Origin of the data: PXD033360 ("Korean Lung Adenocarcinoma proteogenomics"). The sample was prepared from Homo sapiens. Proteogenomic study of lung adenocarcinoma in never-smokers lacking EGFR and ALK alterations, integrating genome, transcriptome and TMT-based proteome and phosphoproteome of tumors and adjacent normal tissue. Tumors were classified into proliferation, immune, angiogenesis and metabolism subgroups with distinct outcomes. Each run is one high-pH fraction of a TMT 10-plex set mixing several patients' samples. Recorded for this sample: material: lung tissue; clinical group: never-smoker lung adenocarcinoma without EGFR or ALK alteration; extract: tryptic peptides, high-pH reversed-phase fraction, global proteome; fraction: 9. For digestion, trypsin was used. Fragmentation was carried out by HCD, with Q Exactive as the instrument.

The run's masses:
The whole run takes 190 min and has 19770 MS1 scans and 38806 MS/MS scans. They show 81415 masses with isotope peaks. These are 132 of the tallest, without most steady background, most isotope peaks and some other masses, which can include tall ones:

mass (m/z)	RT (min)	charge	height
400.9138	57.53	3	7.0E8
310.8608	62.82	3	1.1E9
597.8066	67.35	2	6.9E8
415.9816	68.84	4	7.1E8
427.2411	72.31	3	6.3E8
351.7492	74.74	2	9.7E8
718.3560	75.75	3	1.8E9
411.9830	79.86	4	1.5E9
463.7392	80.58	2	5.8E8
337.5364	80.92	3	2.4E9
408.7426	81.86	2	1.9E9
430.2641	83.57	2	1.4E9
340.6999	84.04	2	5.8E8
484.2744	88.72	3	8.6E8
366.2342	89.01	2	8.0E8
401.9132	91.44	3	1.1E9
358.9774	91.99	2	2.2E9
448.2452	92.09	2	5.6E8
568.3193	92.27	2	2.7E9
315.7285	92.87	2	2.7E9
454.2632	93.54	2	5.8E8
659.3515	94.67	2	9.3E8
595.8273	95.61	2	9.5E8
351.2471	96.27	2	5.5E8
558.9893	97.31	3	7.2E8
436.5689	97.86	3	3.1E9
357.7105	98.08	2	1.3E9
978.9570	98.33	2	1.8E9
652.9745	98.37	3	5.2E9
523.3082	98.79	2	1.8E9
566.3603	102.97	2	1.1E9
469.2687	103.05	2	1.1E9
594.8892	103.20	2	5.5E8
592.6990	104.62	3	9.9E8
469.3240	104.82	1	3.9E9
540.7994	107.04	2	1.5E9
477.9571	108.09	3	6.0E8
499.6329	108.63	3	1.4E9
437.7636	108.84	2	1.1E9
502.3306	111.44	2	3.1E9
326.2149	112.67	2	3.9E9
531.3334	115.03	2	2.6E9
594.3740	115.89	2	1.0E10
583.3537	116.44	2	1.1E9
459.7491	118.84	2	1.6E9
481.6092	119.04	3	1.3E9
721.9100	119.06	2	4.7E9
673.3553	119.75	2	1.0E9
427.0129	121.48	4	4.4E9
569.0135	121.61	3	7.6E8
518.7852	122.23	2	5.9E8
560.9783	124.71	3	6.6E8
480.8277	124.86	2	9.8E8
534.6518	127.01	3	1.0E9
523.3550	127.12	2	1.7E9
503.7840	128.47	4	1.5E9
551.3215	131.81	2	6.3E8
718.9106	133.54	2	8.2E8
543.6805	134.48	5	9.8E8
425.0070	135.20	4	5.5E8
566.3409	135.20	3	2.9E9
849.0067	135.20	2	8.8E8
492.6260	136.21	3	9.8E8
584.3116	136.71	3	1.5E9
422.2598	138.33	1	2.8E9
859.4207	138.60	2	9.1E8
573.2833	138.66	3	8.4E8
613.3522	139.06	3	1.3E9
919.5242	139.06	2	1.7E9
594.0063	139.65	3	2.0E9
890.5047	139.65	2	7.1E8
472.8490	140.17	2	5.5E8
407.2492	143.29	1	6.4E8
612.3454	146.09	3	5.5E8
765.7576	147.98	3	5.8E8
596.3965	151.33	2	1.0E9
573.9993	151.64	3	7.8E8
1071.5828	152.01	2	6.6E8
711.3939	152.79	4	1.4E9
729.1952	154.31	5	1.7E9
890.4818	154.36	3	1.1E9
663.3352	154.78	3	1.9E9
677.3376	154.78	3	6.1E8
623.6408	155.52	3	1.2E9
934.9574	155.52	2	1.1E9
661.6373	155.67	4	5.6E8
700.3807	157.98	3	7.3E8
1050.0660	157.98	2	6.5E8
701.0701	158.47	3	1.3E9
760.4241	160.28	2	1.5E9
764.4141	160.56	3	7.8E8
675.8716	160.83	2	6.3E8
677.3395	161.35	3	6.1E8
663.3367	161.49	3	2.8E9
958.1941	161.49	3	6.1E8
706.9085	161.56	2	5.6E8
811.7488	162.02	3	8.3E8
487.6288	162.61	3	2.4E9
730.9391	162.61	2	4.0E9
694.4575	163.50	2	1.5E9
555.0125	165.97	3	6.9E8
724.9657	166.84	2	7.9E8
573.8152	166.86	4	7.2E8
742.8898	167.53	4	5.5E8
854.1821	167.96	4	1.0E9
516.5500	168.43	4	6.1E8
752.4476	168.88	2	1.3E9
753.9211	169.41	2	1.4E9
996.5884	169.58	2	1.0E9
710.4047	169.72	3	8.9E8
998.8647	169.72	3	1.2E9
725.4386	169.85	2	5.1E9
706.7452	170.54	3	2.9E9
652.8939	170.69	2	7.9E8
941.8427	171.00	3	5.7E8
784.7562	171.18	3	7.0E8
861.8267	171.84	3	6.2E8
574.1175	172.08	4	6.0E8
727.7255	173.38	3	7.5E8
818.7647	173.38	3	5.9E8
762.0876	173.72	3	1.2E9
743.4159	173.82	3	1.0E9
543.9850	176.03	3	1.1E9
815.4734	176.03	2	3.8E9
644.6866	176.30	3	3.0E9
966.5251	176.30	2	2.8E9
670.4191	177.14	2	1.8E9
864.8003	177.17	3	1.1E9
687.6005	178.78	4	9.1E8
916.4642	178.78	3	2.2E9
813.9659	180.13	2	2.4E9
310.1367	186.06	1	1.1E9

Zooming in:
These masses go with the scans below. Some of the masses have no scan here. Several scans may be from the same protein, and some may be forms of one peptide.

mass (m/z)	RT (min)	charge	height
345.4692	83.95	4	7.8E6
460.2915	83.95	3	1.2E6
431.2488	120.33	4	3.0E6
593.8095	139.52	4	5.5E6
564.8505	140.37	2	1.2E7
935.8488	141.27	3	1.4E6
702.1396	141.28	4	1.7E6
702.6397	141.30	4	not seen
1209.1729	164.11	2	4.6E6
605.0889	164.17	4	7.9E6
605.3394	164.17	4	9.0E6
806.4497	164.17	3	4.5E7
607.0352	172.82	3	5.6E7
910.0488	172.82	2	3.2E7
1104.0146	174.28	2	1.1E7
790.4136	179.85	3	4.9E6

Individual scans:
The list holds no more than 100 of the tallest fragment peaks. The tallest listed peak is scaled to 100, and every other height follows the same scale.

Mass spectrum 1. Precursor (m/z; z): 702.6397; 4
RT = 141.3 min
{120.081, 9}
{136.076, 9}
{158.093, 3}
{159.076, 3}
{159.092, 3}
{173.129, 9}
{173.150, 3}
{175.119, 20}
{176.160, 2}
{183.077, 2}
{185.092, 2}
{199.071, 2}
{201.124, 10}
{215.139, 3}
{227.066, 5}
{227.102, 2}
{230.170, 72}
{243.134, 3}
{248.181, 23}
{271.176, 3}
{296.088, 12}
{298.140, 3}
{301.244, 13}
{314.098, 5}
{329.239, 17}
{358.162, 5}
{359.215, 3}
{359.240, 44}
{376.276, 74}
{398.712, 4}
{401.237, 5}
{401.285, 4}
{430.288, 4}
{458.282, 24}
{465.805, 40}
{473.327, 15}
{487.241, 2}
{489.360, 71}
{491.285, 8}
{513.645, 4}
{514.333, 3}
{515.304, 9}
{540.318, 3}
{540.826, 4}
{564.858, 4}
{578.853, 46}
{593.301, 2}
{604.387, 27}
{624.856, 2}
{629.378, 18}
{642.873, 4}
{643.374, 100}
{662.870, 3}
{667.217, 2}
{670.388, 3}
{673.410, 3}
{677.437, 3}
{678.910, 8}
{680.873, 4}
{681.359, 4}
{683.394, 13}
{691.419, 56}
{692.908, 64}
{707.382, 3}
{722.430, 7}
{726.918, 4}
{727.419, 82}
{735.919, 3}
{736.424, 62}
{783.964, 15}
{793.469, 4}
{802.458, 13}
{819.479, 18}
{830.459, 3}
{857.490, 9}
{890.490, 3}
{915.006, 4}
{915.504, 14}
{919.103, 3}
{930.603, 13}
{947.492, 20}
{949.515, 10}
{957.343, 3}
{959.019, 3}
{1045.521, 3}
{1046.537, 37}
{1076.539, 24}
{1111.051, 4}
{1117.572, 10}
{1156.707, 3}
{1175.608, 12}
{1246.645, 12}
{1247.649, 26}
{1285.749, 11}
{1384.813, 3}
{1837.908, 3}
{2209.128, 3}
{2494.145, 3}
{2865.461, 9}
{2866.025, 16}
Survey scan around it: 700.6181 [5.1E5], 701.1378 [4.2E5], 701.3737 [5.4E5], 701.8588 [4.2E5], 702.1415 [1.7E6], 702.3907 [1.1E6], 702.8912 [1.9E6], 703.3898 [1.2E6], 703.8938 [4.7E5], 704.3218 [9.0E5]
Proposed peptide: (tmt)-LK(tmt)TEPEEVSIEDSAQSDLK(tmt) selected as M+2
Certainty: 0.99
Peak annotations:
376.276  y1 +K(tmt)
489.360  y2 +L
604.387  y3 +D
691.419  y4 +S
819.479  y5 +Q
401.285  b3++ +(tmt)-LK(tmt)T
930.603  b4 +E
465.805  b4++
514.333  b5++ +P
1156.707  b6 +E
578.853  b6++
1285.749  b7 +E
643.374  b7++
1384.813  b8 +V
692.908  b8++
736.424  b9++ +S
857.490  b11++ +IE
915.006  b12++ +D
673.410  y4-H2O
802.458  y5-NH3
401.237  y5-H2O++
727.419  b9-H2O++
783.964  b10-H2O++
949.515  b13-H2O++
159.076  SA internal
173.129  SI-CO internal
201.124  SI internal
215.139  IE-CO internal
227.102  EP internal
243.134  IE internal
358.162  EEV internal
230.170  cleaved tag
915.504  b12++ M+1

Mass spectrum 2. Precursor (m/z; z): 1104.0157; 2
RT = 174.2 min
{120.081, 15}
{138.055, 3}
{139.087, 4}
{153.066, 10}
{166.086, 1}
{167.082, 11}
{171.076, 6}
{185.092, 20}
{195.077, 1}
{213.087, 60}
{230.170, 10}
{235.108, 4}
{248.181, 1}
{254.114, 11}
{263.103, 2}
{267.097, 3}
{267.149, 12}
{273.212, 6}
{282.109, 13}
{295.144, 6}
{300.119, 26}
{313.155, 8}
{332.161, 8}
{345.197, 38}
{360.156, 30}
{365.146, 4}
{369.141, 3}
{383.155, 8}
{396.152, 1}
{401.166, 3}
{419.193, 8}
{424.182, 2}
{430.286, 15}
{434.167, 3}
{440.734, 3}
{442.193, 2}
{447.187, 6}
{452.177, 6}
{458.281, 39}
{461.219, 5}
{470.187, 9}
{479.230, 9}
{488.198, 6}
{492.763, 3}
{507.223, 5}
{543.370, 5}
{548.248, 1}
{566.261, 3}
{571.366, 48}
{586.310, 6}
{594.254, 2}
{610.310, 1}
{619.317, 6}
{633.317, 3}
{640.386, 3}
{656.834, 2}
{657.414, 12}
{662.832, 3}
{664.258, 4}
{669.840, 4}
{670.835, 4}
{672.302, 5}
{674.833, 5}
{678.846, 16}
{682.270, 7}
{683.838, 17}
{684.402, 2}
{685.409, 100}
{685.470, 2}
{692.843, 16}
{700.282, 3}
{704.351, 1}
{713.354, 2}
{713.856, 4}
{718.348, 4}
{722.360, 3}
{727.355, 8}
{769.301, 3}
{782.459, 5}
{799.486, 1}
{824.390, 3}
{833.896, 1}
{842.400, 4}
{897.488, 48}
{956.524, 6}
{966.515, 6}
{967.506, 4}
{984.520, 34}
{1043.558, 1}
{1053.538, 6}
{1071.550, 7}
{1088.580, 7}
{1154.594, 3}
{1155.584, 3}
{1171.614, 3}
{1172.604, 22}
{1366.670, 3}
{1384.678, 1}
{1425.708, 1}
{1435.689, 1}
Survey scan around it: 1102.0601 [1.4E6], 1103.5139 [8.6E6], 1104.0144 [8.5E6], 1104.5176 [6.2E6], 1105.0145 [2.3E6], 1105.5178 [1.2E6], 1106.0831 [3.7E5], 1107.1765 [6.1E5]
Proposed peptide: (tmt)-DILNPDSSM(ox)ETSPDFFF
Certainty: 0.90
Peak annotations:
166.086  y1 +F
313.155  y2 +F
672.302  y5 +PDF
345.197  b1 +(tmt)-D
458.281  b2 +I
571.366  b3 +L
685.409  b4 +N
782.459  b5 +P
897.488  b6 +D
984.520  b7 +S
1071.550  b8 +S
295.144  y2-H2O
966.515  b7-H2O
1053.538  b8-H2O
1154.594  b9-CH4SO
1384.678  b11-CH4SO
430.286  a2
543.370  a3
657.414  a4
956.524  a7
1043.558  a8
167.082  SP-H2O internal
185.092  SP internal
213.087  PD internal
235.108  DF-CO internal
263.103  DF internal
282.109  PDS-H2O internal
300.119  PDS internal
360.156  PDF internal
401.166  TSPD internal
447.187  SPDF internal
507.223  PDFF internal
120.081  imm(F)
230.170  cleaved tag

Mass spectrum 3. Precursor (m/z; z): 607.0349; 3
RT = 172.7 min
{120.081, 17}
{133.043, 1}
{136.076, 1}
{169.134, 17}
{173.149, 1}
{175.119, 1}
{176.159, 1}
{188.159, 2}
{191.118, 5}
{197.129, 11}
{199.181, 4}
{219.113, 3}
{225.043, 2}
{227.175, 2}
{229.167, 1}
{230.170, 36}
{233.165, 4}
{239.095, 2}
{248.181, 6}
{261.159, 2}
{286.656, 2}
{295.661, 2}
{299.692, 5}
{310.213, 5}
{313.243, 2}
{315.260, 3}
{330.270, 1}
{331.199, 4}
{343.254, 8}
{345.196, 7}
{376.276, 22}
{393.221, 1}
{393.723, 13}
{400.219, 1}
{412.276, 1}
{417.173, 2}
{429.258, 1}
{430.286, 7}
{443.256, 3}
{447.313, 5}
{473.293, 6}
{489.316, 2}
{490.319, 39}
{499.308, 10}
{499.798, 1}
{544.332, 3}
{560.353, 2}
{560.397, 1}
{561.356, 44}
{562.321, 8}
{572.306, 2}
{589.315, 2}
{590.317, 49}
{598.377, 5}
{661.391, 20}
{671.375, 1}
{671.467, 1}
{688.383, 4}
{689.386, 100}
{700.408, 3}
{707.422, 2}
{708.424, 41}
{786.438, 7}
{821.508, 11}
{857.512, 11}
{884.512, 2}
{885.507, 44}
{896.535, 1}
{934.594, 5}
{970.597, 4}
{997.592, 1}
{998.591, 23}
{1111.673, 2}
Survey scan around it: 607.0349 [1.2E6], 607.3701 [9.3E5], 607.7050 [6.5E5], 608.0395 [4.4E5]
Proposed peptide: (tmt)-LSC(cam)VPVLIFANK(tmt)
Certainty: 0.99
Peak annotations:
376.276  y1 +K(tmt)
490.319  y2 +N
561.356  y3 +A
708.424  y4 +F
821.508  y5 +I
934.594  y6 +L
343.254  b1 +(tmt)-L
430.286  b2 +S
590.317  b3 +C(cam)
689.386  b4 +V
786.438  b5 +P
885.507  b6 +V
998.591  b7 +L
1111.673  b8 +I
473.293  y2-NH3
544.332  y3-NH3
412.276  b2-H2O
572.306  b3-H2O
671.375  b4-H2O
315.260  a1
562.321  a3
661.391  a4
857.512  a6
970.597  a7
169.134  VP-CO internal
191.118  FA-CO internal
197.129  VP internal
199.181  LI-CO internal
219.113  FA internal
227.175  LI internal
233.165  IF-CO internal
261.159  IF internal
310.213  PVL internal
120.081  imm(F)
133.043  imm(C(cam))
230.170  cleaved tag

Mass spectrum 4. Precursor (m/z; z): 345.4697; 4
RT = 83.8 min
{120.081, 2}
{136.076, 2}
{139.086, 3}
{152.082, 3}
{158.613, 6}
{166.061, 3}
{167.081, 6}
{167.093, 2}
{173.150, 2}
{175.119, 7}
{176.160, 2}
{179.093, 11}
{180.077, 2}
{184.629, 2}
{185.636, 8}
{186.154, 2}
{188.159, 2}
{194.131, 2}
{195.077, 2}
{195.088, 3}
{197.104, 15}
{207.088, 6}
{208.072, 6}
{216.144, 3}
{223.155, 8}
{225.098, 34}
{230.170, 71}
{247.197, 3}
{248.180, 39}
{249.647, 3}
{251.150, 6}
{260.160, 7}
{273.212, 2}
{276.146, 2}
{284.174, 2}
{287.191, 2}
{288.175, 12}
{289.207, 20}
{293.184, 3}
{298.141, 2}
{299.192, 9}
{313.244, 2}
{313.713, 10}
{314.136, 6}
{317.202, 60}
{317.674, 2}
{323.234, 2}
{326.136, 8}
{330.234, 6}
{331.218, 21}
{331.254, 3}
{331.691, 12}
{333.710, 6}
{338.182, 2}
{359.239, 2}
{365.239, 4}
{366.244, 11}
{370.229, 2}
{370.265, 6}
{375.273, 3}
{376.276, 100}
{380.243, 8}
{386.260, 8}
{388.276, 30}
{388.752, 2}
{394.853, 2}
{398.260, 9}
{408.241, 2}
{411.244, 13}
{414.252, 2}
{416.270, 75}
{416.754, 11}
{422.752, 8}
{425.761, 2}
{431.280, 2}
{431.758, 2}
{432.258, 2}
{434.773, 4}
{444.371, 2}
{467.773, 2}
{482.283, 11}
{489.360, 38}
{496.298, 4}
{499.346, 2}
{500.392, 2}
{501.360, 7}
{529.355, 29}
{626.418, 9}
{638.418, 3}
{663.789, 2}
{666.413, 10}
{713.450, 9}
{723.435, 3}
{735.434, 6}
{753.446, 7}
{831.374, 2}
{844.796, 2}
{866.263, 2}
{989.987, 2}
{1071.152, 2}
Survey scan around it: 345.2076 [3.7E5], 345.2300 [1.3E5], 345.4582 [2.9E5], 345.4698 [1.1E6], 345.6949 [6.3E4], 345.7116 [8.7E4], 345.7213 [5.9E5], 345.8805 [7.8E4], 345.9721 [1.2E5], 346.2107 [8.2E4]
Proposed peptide: (tmt)-SVIHSHIK(tmt)
Certainty: 0.99
Peak annotations:
376.276  y1 +K(tmt)
489.360  y2 +I
626.418  y3 +H
313.713  y3++
713.450  y4 +S
425.761  y5++ +H
284.174  y5+++
317.202  b1 +(tmt)-S
416.270  b2 +V
529.355  b3 +I
666.413  b4 +H
333.710  b4++
753.446  b5 +S
416.754  y5-H2O++
398.260  b2-H2O
735.434  b5-H2O
289.207  a1
388.276  a2
501.360  a3
638.418  a4
197.104  HS-CO internal
207.088  HS-H2O internal
223.155  IH-CO internal
225.098  HS internal
251.150  IH internal
338.182  IHS internal
230.170  cleaved tag

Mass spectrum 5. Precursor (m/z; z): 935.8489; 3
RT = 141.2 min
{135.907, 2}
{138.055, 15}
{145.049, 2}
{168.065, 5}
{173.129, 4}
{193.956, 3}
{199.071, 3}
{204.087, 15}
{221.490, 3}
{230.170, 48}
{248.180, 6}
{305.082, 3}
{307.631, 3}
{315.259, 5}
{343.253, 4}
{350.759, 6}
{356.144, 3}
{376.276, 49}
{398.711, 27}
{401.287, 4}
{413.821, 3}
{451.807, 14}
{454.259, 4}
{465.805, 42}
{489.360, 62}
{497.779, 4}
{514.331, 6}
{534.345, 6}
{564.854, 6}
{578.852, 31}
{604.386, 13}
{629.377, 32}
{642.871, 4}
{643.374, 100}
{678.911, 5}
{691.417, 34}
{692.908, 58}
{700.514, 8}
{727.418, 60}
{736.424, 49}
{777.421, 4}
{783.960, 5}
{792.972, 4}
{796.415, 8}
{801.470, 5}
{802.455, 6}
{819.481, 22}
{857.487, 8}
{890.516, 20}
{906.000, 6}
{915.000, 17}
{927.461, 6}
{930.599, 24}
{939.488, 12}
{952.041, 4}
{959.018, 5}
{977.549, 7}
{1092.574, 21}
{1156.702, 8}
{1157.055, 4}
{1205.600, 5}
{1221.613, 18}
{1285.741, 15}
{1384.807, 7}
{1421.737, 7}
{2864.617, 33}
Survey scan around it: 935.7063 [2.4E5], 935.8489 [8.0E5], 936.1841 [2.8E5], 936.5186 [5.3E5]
Proposed peptide: (tmt)-LK(tmt)TEPEEVSIEDSAQSDLK(tmt)
Certainty: 0.99
Peak annotations:
376.276  y1 +K(tmt)
489.360  y2 +L
604.386  y3 +D
691.417  y4 +S
819.481  y5 +Q
890.516  y6 +A
977.549  y7 +S
1092.574  y8 +D
1221.613  y9 +E
1421.737  y11 +SI
343.253  b1 +(tmt)-L
700.514  b2 +K(tmt)
350.759  b2++
401.287  b3++ +T
930.599  b4 +E
465.805  b4++
514.331  b5++ +P
1156.702  b6 +E
578.852  b6++
1285.741  b7 +E
643.374  b7++
1384.807  b8 +V
692.908  b8++
736.424  b9++ +S
792.972  b10++ +I
857.487  b11++ +E
915.000  b12++ +D
801.470  y5-H2O
802.455  y5-NH3
727.418  b9-H2O++
783.960  b10-H2O++
906.000  b12-H2O++
315.259  a1
356.144  EPE internal
230.170  cleaved tag

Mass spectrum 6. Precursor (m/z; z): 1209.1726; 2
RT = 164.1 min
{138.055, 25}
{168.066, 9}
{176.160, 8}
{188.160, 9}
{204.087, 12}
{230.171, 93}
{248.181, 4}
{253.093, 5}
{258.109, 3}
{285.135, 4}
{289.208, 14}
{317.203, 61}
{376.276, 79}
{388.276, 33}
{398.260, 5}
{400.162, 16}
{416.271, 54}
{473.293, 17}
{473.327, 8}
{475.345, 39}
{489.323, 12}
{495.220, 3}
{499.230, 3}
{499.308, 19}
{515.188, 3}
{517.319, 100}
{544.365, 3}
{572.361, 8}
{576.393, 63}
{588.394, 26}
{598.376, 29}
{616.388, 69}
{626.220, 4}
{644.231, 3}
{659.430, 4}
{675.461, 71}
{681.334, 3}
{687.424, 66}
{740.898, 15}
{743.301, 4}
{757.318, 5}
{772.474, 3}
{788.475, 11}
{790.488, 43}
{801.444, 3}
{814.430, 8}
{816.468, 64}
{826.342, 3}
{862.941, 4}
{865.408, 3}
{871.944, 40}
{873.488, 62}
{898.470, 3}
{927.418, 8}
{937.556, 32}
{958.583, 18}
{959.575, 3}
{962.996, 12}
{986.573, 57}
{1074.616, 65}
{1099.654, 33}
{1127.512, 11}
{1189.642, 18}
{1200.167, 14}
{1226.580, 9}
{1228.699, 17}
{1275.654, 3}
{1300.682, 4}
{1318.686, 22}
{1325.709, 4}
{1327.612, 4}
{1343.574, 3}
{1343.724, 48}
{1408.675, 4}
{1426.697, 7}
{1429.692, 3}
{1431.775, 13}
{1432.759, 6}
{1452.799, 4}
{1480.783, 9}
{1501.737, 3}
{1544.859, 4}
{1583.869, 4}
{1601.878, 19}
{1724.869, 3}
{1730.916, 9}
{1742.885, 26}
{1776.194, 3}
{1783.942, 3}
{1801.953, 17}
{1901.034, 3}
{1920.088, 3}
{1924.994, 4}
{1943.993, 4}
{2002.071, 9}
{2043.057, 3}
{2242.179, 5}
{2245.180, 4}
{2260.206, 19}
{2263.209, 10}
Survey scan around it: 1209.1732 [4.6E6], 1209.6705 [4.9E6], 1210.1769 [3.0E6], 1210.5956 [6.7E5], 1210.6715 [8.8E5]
Proposed peptide: (tmt)-SVTVAEGLIEDHFDVTVK(tmt)
Certainty: 0.99
Peak annotations:
376.276  y1 +K(tmt)
475.345  y2 +V
576.393  y3 +T
675.461  y4 +V
790.488  y5 +D
937.556  y6 +F
1074.616  y7 +H
1189.642  y8 +D
1318.686  y9 +E
1431.775  y10 +I
1544.859  y11 +L
1601.878  y12 +G
801.444  y12++
1730.916  y13 +E
1801.953  y14 +A
1901.034  y15 +V
2002.071  y16 +T
317.203  b1 +(tmt)-S
416.271  b2 +V
517.319  b3 +T
616.388  b4 +V
687.424  b5 +A
816.468  b6 +E
873.488  b7 +G
986.573  b8 +L
1099.654  b9 +I
1228.699  b10 +E
1343.724  b11 +D
1480.783  b12 +H
740.898  b12++
814.430  b13++ +F
1742.885  b14 +D
871.944  b14++
772.474  y5-H2O
1300.682  y9-H2O
1583.869  y12-H2O
1783.942  y14-H2O
398.260  b2-H2O
499.308  b3-H2O
598.376  b4-H2O
1325.709  b11-H2O
1724.869  b14-H2O
862.941  b14-H2O++
1924.994  b16-H2O
962.996  b16-H2O++
289.208  a1
388.276  a2
489.323  a3
588.394  a4
659.430  a5
788.475  a6
958.583  a8
1452.799  a12
1200.167  precursor-H2O++
253.093  DH internal
258.109  AEG internal
285.135  HF internal
400.162  DHF internal
495.220  IEDH internal
499.230  HFDV internal
515.188  DHFD internal
230.171  cleaved tag

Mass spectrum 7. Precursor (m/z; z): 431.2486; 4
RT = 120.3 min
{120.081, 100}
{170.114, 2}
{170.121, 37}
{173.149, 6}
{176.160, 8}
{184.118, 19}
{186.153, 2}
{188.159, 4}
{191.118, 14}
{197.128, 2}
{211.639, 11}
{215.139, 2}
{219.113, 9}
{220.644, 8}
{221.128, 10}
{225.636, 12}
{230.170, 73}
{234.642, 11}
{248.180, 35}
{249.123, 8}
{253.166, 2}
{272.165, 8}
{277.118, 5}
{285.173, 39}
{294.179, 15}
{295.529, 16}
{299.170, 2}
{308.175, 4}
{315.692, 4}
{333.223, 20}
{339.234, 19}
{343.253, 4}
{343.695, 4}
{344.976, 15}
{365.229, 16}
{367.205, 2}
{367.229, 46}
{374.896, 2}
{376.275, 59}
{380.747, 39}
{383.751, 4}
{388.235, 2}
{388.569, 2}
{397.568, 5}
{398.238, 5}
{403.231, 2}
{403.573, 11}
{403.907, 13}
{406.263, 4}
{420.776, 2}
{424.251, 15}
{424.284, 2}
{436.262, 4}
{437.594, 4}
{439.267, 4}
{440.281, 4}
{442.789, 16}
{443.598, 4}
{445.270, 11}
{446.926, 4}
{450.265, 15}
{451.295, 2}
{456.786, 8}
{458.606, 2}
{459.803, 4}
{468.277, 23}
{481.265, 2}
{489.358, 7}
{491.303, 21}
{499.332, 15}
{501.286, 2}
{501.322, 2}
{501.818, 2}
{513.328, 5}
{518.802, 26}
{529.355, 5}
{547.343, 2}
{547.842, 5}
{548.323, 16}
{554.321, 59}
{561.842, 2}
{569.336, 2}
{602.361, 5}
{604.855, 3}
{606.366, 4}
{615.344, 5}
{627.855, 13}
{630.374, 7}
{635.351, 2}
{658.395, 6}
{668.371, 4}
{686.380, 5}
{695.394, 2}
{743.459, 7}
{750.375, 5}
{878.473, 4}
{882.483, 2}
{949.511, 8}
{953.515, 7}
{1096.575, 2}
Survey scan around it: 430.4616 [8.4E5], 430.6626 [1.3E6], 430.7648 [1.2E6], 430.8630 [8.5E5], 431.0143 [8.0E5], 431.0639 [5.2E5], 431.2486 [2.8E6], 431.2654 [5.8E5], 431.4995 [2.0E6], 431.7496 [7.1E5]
Proposed peptide: (tmt)-HTFAFELRDK(tmt)
Certainty: 0.99
Peak annotations:
376.275  y1 +K(tmt)
491.303  y2 +D
380.747  y4++ +LR
445.270  y5++ +E
518.802  y6++ +F
554.321  y7++ +A
627.855  y8++ +F
367.229  b1 +(tmt)-H
184.118  b1++
468.277  b2 +T
234.642  b2++
615.344  b3 +F
308.175  b3++
686.380  b4 +A
343.695  b4++
630.374  y3-NH3
315.692  y3-NH3++
743.459  y4-NH3
436.262  y5-H2O++
450.265  b2-H2O
225.636  b2-H2O++
299.170  b3-H2O++
668.371  b4-H2O
339.234  a1
440.281  a2
191.118  FA-CO internal
219.113  FA internal
221.128  TF-CO internal
249.123  TF internal
277.118  FE internal
120.081  imm(F)
230.170  cleaved tag

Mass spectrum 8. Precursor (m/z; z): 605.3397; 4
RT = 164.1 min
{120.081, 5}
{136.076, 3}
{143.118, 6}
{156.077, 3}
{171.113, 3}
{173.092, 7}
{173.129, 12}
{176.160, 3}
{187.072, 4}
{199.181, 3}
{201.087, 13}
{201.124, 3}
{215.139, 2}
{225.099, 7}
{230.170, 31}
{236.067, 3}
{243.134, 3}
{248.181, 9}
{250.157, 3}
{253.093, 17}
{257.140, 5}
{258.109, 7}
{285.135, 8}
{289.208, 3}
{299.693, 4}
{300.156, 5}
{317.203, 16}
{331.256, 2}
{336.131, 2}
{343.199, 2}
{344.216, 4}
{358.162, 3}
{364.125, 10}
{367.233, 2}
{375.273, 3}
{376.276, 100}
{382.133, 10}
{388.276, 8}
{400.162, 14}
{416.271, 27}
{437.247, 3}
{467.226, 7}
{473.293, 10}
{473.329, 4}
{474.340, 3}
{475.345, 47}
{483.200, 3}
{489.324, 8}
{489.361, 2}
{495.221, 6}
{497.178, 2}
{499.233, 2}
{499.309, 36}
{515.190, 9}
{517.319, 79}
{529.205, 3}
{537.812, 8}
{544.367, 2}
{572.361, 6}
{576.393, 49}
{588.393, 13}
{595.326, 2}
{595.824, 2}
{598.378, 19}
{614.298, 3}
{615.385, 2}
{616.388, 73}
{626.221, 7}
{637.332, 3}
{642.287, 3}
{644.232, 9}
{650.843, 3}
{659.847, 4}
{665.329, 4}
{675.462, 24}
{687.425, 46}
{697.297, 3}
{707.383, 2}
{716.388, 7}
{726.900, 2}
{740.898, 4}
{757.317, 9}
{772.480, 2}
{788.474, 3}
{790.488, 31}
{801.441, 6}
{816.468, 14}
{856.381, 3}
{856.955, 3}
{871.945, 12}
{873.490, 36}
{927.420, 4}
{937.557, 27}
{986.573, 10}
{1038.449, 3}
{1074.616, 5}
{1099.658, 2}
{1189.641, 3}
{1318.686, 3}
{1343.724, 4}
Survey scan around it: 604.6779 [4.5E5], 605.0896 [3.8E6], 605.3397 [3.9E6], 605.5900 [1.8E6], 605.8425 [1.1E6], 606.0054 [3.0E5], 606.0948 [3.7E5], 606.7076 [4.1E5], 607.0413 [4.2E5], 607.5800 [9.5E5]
Proposed peptide: (tmt)-SVTVAEGLIEDHFDVTVK(tmt) selected as M+1
Certainty: 0.99
Peak annotations:
376.276  y1 +K(tmt)
475.345  y2 +V
576.393  y3 +T
675.462  y4 +V
790.488  y5 +D
937.557  y6 +F
1074.616  y7 +H
537.812  y7++
1189.641  y8 +D
595.326  y8++
1318.686  y9 +E
659.847  y9++
716.388  y10++ +I
801.441  y12++ +GL
317.203  b1 +(tmt)-S
416.271  b2 +V
517.319  b3 +T
616.388  b4 +V
687.425  b5 +A
816.468  b6 +E
873.490  b7 +G
986.573  b8 +L
1099.658  b9 +I
1343.724  b11 +ED
740.898  b12++ +H
871.945  b14++ +FD
772.480  y5-H2O
650.843  y9-H2O++
707.383  y10-H2O++
856.955  y13-H2O++
499.309  b3-H2O
598.378  b4-H2O
289.208  a1
388.276  a2
489.324  a3
588.393  a4
788.474  a6
143.118  VA-CO internal
171.113  VA internal
173.092  AE-CO internal
173.129  VT-CO internal
187.072  EG internal
201.087  AE internal
201.124  VT internal
215.139  IE-CO internal
225.099  DH-CO internal
243.134  IE internal
253.093  DH internal
257.140  HF-CO internal
258.109  AEG internal
285.135  HF internal
300.156  VAE internal
358.162  IED internal
400.162  DHF internal
495.221  IEDH internal
499.233  HFDV internal
515.190  DHFD internal
529.205  EDHF internal
120.081  imm(F)
230.170  cleaved tag
595.824  y8++ M+1

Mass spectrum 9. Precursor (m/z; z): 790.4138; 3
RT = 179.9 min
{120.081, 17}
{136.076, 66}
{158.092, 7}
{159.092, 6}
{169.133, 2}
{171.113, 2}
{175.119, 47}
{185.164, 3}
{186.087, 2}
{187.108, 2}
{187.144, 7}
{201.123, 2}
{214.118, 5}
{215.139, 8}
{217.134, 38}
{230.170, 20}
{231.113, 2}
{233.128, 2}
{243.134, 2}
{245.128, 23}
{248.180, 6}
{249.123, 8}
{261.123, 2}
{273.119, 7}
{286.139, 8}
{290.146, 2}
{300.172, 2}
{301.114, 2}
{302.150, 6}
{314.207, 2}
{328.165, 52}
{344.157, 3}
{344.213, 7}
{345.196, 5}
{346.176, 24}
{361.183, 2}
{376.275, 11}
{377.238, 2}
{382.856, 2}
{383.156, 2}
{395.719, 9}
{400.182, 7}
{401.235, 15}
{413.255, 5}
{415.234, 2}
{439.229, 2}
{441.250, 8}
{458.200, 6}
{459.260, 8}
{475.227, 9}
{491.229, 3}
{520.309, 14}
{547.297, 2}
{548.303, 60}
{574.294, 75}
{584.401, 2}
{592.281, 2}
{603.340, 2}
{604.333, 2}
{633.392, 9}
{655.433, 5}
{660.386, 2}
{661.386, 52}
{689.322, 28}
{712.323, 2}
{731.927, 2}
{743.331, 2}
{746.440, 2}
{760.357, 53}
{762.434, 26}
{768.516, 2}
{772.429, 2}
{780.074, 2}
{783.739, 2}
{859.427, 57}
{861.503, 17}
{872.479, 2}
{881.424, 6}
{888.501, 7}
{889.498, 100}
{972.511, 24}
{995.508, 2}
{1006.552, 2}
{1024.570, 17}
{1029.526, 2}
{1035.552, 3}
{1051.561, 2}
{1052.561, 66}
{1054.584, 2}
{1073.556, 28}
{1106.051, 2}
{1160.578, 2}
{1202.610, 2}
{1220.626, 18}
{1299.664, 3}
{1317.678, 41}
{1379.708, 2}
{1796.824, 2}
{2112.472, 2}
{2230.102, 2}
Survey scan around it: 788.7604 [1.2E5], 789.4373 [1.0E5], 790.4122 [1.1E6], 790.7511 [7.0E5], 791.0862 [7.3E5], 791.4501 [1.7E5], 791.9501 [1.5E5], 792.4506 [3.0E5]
Proposed peptide: (tmt)-NGFLEVYPFTLVADVNADR
Certainty: 0.99
Peak annotations:
175.119  y1 +R
290.146  y2 +D
361.183  y3 +A
475.227  y4 +N
574.294  y5 +V
689.322  y6 +D
760.357  y7 +A
859.427  y8 +V
972.511  y9 +L
1073.556  y10 +T
1220.626  y11 +F
1317.678  y12 +P
344.213  b1 +(tmt)-N
401.235  b2 +G
548.303  b3 +F
661.386  b4 +L
889.498  b6 +EV
1052.561  b7 +Y
158.092  y1-NH3
273.119  y2-NH3
344.157  y3-NH3
458.200  y4-NH3
743.331  y7-NH3
1202.610  y11-H2O
1299.664  y12-H2O
872.479  b6-NH3
1379.708  b10-H2O
520.309  a3
633.392  a4
861.503  a6
1024.570  a7
171.113  VA internal
186.087  NA internal
187.144  TL-CO internal
214.118  VN internal
215.139  TL internal
217.134  PF-CO internal
231.113  FT-H2O internal
233.128  YP-CO internal
243.134  LE internal
245.128  PF internal
249.123  FT internal
261.123  YP internal
286.139  VAD internal
301.114  NAD internal
314.207  TLV internal
328.165  PFT-H2O internal
346.176  PFT internal
400.182  ADVN internal
459.260  PFTL internal
120.081  imm(F)
136.076  imm(Y)
230.170  cleaved tag

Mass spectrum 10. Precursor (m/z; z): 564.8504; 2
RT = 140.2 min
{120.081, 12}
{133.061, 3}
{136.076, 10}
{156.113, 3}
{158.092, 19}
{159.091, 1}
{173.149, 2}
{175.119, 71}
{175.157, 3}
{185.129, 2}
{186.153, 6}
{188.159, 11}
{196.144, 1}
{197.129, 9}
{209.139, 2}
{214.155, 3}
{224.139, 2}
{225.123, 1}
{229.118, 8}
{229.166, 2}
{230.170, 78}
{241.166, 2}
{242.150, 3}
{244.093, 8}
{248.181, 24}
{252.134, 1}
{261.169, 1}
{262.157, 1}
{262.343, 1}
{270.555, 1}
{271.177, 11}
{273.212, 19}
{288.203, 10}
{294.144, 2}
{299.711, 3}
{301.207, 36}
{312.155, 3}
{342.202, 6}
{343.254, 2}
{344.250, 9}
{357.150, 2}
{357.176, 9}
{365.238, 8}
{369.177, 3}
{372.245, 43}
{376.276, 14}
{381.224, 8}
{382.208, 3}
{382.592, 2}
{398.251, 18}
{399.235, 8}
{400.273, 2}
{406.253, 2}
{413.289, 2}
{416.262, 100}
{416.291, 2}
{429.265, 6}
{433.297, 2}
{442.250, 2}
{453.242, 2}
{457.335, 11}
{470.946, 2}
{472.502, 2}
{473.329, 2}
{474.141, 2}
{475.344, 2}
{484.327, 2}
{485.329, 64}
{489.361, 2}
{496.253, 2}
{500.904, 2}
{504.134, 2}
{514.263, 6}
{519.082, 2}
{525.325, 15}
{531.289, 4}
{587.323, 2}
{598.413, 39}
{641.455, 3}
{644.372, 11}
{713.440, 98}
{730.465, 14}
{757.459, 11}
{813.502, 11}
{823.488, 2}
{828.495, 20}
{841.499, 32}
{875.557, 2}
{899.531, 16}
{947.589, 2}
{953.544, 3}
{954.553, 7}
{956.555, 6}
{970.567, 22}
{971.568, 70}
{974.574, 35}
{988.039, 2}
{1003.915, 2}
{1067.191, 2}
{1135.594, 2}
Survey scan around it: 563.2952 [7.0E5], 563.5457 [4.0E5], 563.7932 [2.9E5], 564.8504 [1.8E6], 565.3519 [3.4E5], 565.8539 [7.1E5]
Proposed peptide: (tmt)-AALLDQIR
Certainty: 0.99
Peak annotations:
175.119  y1 +R
288.203  y2 +I
416.262  y3 +Q
531.289  y4 +D
644.372  y5 +L
757.459  y6 +L
828.495  y7 +A
301.207  b1 +(tmt)-A
372.245  b2 +A
485.329  b3 +L
598.413  b4 +L
713.440  b5 +D
841.499  b6 +Q
158.092  y1-NH3
271.177  y2-NH3
398.251  y3-H2O
399.235  y3-NH3
514.263  y4-NH3
823.488  b6-H2O
273.212  a1
344.250  a2
457.335  a3
813.502  a6
185.129  AL internal
214.155  QI-CO internal
229.118  LD internal
242.150  QI internal
244.093  DQ internal
342.202  LLD internal
357.176  LDQ internal
230.170  cleaved tag

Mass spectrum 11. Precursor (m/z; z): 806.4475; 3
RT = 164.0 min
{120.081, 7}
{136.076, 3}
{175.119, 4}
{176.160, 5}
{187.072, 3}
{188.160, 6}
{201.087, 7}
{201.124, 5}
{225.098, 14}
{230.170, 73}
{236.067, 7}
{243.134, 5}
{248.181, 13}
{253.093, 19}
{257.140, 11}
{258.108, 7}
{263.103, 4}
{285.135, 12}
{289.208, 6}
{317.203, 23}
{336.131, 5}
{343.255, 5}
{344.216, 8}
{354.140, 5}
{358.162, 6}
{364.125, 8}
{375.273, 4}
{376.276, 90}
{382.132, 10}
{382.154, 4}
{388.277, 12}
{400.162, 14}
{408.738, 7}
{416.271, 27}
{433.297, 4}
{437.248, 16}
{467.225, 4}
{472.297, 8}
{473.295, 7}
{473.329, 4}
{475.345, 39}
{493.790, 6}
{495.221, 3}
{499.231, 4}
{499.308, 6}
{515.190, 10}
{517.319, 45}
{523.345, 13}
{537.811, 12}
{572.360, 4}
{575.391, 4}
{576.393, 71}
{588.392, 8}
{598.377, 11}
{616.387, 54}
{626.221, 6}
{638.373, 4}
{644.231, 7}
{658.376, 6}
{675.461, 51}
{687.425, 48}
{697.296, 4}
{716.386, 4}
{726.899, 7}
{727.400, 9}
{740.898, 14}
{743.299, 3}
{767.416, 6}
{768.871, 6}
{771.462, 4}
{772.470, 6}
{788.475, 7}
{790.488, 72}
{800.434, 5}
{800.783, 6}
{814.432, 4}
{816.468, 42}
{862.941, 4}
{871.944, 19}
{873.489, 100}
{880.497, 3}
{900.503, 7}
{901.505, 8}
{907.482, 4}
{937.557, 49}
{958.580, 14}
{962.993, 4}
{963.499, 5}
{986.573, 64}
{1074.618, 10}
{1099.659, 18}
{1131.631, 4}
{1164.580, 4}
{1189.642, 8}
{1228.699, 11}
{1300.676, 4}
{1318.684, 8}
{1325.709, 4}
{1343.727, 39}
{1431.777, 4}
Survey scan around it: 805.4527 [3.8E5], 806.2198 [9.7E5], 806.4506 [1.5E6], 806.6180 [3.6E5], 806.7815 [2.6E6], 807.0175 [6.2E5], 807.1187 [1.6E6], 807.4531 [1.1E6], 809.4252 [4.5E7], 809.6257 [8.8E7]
Same neutral mass as scan 6, at another charge and at about the same time. Shared peaks include scan 6's y3, y4, y5, y6, y7, y8, y9 and y10.
Proposed peptide: (tmt)-SVTVAEGLIEDHFDVTVK(tmt)
Certainty: 0.99
Peak annotations:
376.276  y1 +K(tmt)
475.345  y2 +V
576.393  y3 +T
675.461  y4 +V
790.488  y5 +D
937.557  y6 +F
1074.618  y7 +H
537.811  y7++
1189.642  y8 +D
1318.684  y9 +E
1431.777  y10 +I
716.386  y10++
317.203  b1 +(tmt)-S
416.271  b2 +V
517.319  b3 +T
616.387  b4 +V
687.425  b5 +A
816.468  b6 +E
873.489  b7 +G
986.573  b8 +L
1099.659  b9 +I
1228.699  b10 +E
1343.727  b11 +D
740.898  b12++ +H
814.432  b13++ +F
871.944  b14++ +D
1300.676  y9-H2O
499.308  b3-H2O
598.377  b4-H2O
1325.709  b11-H2O
862.941  b14-H2O++
962.993  b16-H2O++
289.208  a1
388.277  a2
588.392  a4
788.475  a6
958.580  a8
187.072  EG internal
201.087  AE internal
201.124  VT internal
225.098  DH-CO internal
243.134  IE internal
253.093  DH internal
257.140  HF-CO internal
258.108  AEG internal
263.103  FD internal
285.135  HF internal
358.162  IED internal
400.162  DHF internal
495.221  IEDH internal
499.231  HFDV internal
515.190  DHFD internal
120.081  imm(F)
230.170  cleaved tag
963.499  b16-H2O++ M+1

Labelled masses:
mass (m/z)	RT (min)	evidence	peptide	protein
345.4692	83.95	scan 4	(tmt)-SVIHSHIK(tmt)	IFI16
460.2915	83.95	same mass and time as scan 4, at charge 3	(tmt)-SVIHSHIK(tmt)	IFI16
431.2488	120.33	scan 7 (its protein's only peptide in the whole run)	(tmt)-HTFAFELRDK(tmt)	CPA3 (rests on one peptide)
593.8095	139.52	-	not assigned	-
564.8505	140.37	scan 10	(tmt)-AALLDQIR	WASL
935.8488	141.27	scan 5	(tmt)-LK(tmt)TEPEEVSIEDSAQSDLK(tmt)	IFI16
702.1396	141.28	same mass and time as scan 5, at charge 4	(tmt)-LK(tmt)TEPEEVSIEDSAQSDLK(tmt)	IFI16
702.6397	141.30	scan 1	(tmt)-LK(tmt)TEPEEVSIEDSAQSDLK(tmt) selected as M+2	IFI16
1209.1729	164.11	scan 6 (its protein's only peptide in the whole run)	(tmt)-SVTVAEGLIEDHFDVTVK(tmt)	ERAP1 (rests on one peptide)
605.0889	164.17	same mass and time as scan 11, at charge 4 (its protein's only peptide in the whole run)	(tmt)-SVTVAEGLIEDHFDVTVK(tmt)	ERAP1 (rests on one peptide)
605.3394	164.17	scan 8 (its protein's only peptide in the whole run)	(tmt)-SVTVAEGLIEDHFDVTVK(tmt) selected as M+1	ERAP1 (rests on one peptide)
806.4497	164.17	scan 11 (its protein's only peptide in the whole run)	(tmt)-SVTVAEGLIEDHFDVTVK(tmt)	ERAP1 (rests on one peptide)
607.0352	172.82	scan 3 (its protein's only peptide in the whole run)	(tmt)-LSC(cam)VPVLIFANK(tmt)	ARL3 (rests on one peptide)
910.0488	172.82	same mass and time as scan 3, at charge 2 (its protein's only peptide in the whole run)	(tmt)-LSC(cam)VPVLIFANK(tmt)	ARL3 (rests on one peptide)
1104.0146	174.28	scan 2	(tmt)-DILNPDSSM(ox)ETSPDFFF	IFI16
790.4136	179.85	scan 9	(tmt)-NGFLEVYPFTLVADVNADR	IFI16

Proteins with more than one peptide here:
- Scans 1, 2, 4, 5 and 9: 4 peptides of Gamma-interferon-inducible protein 16 (IFI16, Q16666). These scans cover residues 560-578, 639-657, 752-759 and 769-785 of its 785 residues.